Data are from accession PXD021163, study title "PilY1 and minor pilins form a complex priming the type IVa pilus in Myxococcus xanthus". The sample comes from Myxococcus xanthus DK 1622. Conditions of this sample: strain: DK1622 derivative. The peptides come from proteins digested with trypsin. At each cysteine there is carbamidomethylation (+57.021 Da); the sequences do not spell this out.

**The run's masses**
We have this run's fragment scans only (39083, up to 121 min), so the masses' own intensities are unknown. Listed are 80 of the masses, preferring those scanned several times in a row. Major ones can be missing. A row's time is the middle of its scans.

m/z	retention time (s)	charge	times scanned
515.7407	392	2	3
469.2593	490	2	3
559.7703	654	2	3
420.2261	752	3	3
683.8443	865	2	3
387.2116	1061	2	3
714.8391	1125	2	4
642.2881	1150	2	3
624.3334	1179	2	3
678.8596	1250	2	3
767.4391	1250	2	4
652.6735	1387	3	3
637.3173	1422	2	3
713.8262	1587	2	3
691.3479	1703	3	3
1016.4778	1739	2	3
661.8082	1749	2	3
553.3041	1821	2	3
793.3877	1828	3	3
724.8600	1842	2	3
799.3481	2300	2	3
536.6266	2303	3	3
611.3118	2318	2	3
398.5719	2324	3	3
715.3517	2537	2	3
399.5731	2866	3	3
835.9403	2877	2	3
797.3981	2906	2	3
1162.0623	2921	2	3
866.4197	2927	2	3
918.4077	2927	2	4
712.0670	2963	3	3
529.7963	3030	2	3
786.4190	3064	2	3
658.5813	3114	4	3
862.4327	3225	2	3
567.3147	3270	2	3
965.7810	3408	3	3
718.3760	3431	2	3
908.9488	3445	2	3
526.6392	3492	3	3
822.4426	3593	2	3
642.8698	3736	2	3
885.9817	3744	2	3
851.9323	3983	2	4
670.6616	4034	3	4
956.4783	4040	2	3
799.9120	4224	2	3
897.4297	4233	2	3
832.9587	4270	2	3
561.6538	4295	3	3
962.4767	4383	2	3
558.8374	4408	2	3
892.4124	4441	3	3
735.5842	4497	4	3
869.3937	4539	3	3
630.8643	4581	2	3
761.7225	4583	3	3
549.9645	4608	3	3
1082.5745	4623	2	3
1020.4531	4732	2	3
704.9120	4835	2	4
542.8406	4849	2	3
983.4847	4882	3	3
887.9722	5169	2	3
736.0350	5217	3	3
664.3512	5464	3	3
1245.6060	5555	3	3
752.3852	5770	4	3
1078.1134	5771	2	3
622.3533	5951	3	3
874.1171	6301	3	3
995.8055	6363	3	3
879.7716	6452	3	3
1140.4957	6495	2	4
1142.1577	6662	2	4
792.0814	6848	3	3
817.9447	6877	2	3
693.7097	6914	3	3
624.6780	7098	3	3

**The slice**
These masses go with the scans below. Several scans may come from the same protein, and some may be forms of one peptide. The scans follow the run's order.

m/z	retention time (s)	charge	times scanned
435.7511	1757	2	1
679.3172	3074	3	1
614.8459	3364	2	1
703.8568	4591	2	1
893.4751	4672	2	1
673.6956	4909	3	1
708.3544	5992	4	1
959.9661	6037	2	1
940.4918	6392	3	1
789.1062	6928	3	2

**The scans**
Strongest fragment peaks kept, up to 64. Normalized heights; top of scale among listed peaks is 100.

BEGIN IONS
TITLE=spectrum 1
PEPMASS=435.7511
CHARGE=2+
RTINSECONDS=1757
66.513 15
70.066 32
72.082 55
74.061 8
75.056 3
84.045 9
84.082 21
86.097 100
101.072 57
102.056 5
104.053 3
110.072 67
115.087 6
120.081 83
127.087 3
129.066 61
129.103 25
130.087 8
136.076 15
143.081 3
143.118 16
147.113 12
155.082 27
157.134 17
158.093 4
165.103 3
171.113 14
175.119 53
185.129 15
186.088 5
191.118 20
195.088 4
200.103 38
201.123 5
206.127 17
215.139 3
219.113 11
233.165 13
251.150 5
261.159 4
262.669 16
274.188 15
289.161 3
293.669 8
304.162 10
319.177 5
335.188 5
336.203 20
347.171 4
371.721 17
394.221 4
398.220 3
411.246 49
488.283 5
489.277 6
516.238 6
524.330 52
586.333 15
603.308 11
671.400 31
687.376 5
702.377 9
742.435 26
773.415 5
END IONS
Assigned peaks:
72.08: Imm-V
86.10: Imm-L/I
101.07: a2
110.07: Imm-H
115.09: internal AA-CO
120.08: Imm-F
129.07: b2
143.08: internal AA
158.09: y1-NH3
175.12: y1
191.12: internal AF-CO
200.10: b3
219.11: internal AF
233.17: internal FL-CO
251.15: internal LH
261.16: internal FL
262.67: y4^2
274.19: y2
319.18: a4
336.20: y5^2
347.17: b4
371.72: y6^2
394.22: y3-NH3
398.22: internal FLH
411.25: y3
524.33: y4
671.40: y5
742.44: y6
ID: GAAFLHVR [99%]
Likely also present: VAVDALER (2+), giving b2 171.11, y2 304.16, y4 488.28, y5 603.31, y6 702.38, y7 773.42

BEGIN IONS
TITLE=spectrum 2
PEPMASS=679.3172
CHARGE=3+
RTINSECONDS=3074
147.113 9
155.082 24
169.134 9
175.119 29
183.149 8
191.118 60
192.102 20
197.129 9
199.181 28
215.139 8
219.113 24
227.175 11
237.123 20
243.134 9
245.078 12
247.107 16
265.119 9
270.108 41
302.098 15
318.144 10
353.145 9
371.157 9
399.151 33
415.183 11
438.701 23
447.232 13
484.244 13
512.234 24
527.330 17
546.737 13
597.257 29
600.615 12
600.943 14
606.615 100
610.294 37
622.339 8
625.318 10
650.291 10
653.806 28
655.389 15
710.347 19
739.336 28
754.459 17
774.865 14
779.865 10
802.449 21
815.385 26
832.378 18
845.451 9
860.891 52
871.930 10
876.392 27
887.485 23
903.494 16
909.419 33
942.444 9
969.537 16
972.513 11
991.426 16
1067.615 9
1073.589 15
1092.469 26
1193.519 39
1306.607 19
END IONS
Assigned peaks:
155.08: internal PG
175.12: y1
191.12: a2
197.13: internal LT-H2O
199.18: internal LL-CO
215.14: internal LT
219.11: b2
227.18: internal LL
243.13: internal EL
245.08: internal DE
270.11: internal PGD
302.10: internal GDE
399.15: internal PGDE
415.18: internal GDEL
438.70: y7^2
447.23: y4
512.23: internal PGDEL
546.74: y9^2
597.26: y10^2
606.62: y16^3
610.29: y5
625.32: internal PGDELL
653.81: y11^2
710.35: y12^2
739.34: y6
774.87: y13^2
832.38: y14^2
860.89: y15^2
876.39: y7
909.42: y16^2
991.43: y8
1092.47: y9
1193.52: y10
1306.61: y11
ID: FAPGDELLTTDHEYNASR [99%]
Likely also present: YTAAQLEGHEAIVQGPVVR (3+), giving b2 265.12, y5 527.33, y6 655.39, y7 754.46, y10 1067.62

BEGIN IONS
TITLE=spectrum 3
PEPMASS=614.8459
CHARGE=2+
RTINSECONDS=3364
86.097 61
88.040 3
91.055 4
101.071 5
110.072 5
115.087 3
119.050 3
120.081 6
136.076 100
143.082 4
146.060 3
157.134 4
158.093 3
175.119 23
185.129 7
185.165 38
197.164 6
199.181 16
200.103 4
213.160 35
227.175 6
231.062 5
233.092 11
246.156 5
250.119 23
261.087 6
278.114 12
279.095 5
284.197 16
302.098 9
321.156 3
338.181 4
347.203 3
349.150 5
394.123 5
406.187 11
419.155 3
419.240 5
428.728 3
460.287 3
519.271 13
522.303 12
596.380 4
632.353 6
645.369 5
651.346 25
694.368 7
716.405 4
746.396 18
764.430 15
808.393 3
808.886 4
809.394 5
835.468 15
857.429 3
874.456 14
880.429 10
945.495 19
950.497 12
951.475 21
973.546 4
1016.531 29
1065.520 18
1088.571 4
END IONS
Assigned peaks:
86.10: Imm-L/I
101.07: Imm-Q
158.09: y1-NH3
175.12: y1
185.17: a2
213.16: b2
246.16: y2
284.20: b3
406.19: y3
519.27: y4
632.35: y5
746.40: y6
857.43: y7-NH3
874.46: y7
945.50: y8
1016.53: y9
ID: VLAAQNLLCAR [99%]
Likely also present: NYAADQFPFR (2+), giving b2 278.11, b3 349.15, y3 419.24, y5 694.37, y6 809.39, y7 880.43, y8 951.48

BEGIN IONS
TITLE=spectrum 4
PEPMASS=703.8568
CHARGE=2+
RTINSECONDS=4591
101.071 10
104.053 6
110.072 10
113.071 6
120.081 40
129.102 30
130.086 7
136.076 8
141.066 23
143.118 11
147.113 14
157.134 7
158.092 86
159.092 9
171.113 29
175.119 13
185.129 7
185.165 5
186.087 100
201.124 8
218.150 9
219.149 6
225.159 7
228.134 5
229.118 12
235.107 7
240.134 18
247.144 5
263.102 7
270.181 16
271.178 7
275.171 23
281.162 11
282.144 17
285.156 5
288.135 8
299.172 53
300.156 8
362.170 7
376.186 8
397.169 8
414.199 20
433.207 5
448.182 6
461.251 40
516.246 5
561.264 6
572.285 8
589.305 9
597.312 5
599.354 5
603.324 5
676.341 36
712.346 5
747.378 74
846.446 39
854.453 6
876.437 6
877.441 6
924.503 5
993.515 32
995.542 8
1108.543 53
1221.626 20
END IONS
Assigned peaks:
101.07: Imm-Q
120.08: Imm-F
129.10: y1-H2O
130.09: y1-NH3
147.11: y1
157.13: internal AL-CO
158.09: a2
159.09: Imm-W
185.13: internal AL
186.09: b2
201.12: y2-NH3
218.15: y2
219.15: internal FV-CO
229.12: internal LD
235.11: internal DF-CO
247.14: internal FV
263.10: internal DF
271.18: a3
275.17: y3
281.16: b3-H2O
282.14: b3-NH3
299.17: b3
300.16: internal ALD
362.17: internal DFV
376.19: internal LDF
397.17: b4-NH3
414.20: b4
433.21: internal DFVA
461.25: y4
561.26: b5
572.29: y5-NH3
589.31: y5
676.34: y6
747.38: y7
846.45: y8
993.52: y9
1108.54: y10
1221.63: y11
ID: NALDFVASQWGAK [99%]
Likely also present: VAVLGAGVMGSGIAAHLANSGVR (3+), giving b2 171.11, y1 175.12, b3 270.18, y6 603.32, y9 924.50, y10 995.54

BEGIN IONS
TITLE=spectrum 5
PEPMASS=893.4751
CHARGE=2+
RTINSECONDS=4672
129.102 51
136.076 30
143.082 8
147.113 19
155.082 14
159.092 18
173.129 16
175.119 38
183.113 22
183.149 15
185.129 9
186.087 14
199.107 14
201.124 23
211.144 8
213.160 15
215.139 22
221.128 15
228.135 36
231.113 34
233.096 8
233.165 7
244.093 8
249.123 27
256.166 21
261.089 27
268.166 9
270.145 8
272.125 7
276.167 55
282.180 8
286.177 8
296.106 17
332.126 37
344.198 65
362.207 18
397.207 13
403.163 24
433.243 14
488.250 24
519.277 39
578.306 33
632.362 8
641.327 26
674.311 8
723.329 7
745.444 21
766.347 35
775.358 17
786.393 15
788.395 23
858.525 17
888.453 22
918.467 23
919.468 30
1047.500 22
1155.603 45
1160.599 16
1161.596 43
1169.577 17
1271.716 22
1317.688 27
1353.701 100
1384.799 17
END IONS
Assigned peaks:
175.12: y1
221.13: a2
231.11: b2-H2O
249.12: b2
268.17: internal PGI
270.15: internal APT
276.17: y2
282.18: internal LAP
286.18: internal TLA
344.20: b3-H2O
362.21: b3
433.24: b4
488.25: y4
578.31: y11^2
674.31: y6
775.36: y7
1155.60: y11
1353.70: y13
ID: FTLAPTPGILTGEPDTR [99%]
Likely also present: AALPGSNECVFPFSYK (2+), giving b2 143.08, y1 147.11, b3 256.17, y3 397.21, y5 641.33, y6 788.40, y8 1047.50

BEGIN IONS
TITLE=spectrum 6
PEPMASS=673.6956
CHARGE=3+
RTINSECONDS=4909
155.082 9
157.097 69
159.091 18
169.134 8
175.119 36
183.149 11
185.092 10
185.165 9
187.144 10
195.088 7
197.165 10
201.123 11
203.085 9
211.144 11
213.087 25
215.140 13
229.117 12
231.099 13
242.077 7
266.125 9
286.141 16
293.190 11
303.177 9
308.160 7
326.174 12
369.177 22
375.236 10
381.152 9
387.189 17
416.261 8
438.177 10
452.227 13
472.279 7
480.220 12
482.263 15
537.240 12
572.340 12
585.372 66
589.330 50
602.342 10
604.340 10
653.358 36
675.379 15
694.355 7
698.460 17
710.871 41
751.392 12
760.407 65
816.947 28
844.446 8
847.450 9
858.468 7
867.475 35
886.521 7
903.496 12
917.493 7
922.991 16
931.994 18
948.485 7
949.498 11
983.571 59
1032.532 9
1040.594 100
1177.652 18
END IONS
Assigned peaks:
155.08: internal GP
157.10: b2
175.12: y1
183.15: internal LP-CO
187.14: internal TL-CO
195.09: internal HG
201.12: internal LS
211.14: internal LP
213.09: internal ET-H2O
215.14: internal TL
229.12: internal VE
231.10: internal ET
266.13: internal GAH
286.14: b3
293.19: y5^2
369.18: b4-H2O
375.24: y3
381.15: internal DGAH
387.19: b4
482.26: b5-H2O
585.37: y5
589.33: y11^2
653.36: y13^2
698.46: y6
710.87: y14^2
760.41: y15^2
816.95: y16^2
858.47: y17-H2O^2
867.48: y17^2
886.52: y8
922.99: b19^2
931.99: y18^2
983.57: y9
1040.59: y10
1177.65: y11
ID: GVETLVDGAHGPGMLPLSLR [99%]

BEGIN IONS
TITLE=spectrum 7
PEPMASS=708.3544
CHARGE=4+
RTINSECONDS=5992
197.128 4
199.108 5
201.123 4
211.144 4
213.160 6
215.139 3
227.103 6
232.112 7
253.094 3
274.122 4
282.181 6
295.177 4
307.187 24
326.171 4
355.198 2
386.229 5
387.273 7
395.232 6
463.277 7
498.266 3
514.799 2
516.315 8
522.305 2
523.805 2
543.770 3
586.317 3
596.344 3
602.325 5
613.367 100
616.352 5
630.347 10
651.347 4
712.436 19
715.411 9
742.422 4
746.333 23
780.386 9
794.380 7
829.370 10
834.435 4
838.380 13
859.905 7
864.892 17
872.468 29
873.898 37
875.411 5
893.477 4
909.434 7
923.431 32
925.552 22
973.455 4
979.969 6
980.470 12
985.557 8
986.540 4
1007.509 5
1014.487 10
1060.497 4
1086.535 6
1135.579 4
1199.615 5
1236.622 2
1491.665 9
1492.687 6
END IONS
Assigned peaks:
197.13: internal VP
199.11: internal PE-CO
213.16: internal VL
227.10: internal PE
253.09: internal HD
274.12: internal LC
307.19: y5^2
326.17: internal VPE
355.20: internal PSAV
387.27: y3
516.32: y4
596.34: y5-NH3
613.37: y5
712.44: y6
746.33: b12^2
794.38: b6
829.37: b14-H2O^2
838.38: b14^2
864.89: b15-H2O^2
872.47: y7
873.90: b15^2
923.43: b16^2
979.97: b17^2
980.47: b7
985.56: y8
1491.67: b12
ID: FRLDFDWTGTHDPSAVLCVPEVIR [90%]

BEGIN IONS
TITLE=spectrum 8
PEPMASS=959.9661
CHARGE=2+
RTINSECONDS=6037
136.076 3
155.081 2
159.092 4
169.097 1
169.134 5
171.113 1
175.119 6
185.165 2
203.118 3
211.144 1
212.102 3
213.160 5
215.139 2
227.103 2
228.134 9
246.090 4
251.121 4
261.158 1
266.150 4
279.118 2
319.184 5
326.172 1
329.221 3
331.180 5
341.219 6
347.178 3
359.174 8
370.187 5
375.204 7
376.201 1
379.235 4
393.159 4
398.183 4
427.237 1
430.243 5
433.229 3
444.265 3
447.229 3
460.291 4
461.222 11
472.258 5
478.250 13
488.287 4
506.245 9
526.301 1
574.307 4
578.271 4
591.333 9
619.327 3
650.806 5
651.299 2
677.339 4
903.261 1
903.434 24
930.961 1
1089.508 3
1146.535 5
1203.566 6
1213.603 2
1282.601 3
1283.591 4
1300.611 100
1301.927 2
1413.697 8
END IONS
Assigned peaks:
155.08: internal PG
159.09: Imm-W
171.11: internal GL
175.12: y1
211.14: internal LP
212.10: internal PGG
227.10: internal PE
228.13: internal GGL
246.09: internal MGG
251.12: a2
279.12: b2
326.17: internal PEV
341.22: internal GGLL
359.17: internal MGGL
393.16: b4
398.18: internal PGGW
447.23: y4
478.25: a5
506.25: b5
578.27: y5
591.33: a6
619.33: b6
650.81: y12^2
677.34: y6
903.43: y8
1089.51: y9
1146.54: y10
1203.57: y11
1282.60: y12-H2O
1283.59: y12-NH3
1300.61: y12
1413.70: y13
ID: FMGGLLPGGWPEVMASNR [99%]

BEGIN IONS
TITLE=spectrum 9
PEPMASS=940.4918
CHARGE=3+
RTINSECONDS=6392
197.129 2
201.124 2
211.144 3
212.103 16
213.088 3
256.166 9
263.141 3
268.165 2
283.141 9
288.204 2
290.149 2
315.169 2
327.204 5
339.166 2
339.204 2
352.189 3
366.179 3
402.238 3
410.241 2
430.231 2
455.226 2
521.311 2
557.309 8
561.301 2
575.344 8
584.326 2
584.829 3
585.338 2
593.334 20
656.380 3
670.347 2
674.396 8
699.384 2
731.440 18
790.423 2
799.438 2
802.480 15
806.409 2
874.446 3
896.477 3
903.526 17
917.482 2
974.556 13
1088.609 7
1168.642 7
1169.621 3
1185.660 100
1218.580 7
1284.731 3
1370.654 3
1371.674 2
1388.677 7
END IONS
Assigned peaks:
197.13: internal VP
201.12: internal TV
212.10: internal PN
256.17: b3
283.14: internal PNA
288.20: y2
315.17: internal AGVS
327.20: b4
410.24: b5-H2O
455.23: internal PNATA
557.31: b6-H2O
575.34: y5
584.33: y12-H2O^2
584.83: y12-NH3^2
593.33: y12^2
656.38: b7-H2O
674.40: b7
731.44: y7
802.48: y8
903.53: y9
917.48: b10
974.56: y10
1088.61: y11
1168.64: y12-NH3
1185.66: y12
1218.58: b13
1284.73: y13
1370.65: b15-H2O
1388.68: b15
ID: AALATFVGADADDLGFVPNATAGVSTVLR [99%]

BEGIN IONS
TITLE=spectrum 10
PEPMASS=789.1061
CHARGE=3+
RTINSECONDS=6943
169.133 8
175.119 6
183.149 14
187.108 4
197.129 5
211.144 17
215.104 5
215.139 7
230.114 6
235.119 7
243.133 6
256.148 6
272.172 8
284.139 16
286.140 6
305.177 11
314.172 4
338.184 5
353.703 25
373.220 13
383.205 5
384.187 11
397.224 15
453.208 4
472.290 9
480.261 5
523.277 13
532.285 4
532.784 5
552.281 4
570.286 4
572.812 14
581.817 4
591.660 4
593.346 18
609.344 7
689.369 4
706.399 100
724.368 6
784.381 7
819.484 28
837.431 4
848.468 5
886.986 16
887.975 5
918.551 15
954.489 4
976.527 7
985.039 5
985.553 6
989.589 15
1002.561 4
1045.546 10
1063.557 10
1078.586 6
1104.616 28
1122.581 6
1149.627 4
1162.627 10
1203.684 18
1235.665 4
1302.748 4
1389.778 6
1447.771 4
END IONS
Assigned peaks:
169.13: internal PV-CO
175.12: y1
183.15: a2
187.11: internal SV
197.13: internal PV
211.14: b2
215.10: internal VD
235.12: internal PH
272.17: y2
284.14: internal PW
286.14: internal VDA
305.18: y5^2
314.17: internal VVD
338.18: internal HVT
353.70: y6^2
373.22: y3
383.21: internal WPV
384.19: internal PSAQ
397.22: b3
472.29: y4
480.26: internal PWPV
532.29: internal PHVTP
570.29: internal PSAQSV
593.35: b5
609.34: y5
689.37: y6-NH3
706.40: y6
819.48: y7
848.47: b8
886.99: y17^2
918.55: y8
976.53: b9
985.04: y19^2
989.59: y9
1045.55: b10-H2O
1063.56: b10
1104.62: y10
1162.63: b11
1203.68: y11
1302.75: y12
1389.78: y13
1447.77: b14
ID: LPWPVPSAQSVVDAVLPHVTPR [95%]

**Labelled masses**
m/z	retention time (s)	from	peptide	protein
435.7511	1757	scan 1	GAAFLHVR	cefD
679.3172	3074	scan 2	FAPGDELLTTDHEYNASR	cefD
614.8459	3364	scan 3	VLAAQNLLCAR	cefD
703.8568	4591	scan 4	NALDFVASQWGAK	cefD
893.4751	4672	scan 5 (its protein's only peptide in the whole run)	FTLAPTPGILTGEPDTR	Lipoprotein (Q1D564) (rests on one peptide)
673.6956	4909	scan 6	GVETLVDGAHGPGMLPLSLR	cefD
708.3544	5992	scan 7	FRLDFDWTGTHDPSAVLCVPEVIR	cefD
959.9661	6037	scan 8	FMGGLLPGGWPEVMASNR	cefD
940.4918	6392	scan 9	AALATFVGADADDLGFVPNATAGVSTVLR	cefD
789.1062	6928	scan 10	LPWPVPSAQSVVDAVLPHVTPR	cefD

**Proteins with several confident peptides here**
- Scans 1, 2, 3, 4, 6, 7, 8, 9 and 10: 9 peptides of Isopenicillin N epimerase (cefD, Q1D0C8). These scans cover residues 62-90, 94-124, 130-151, 181-200, 220-227, 253-294 and 297-307 of its 394 residues.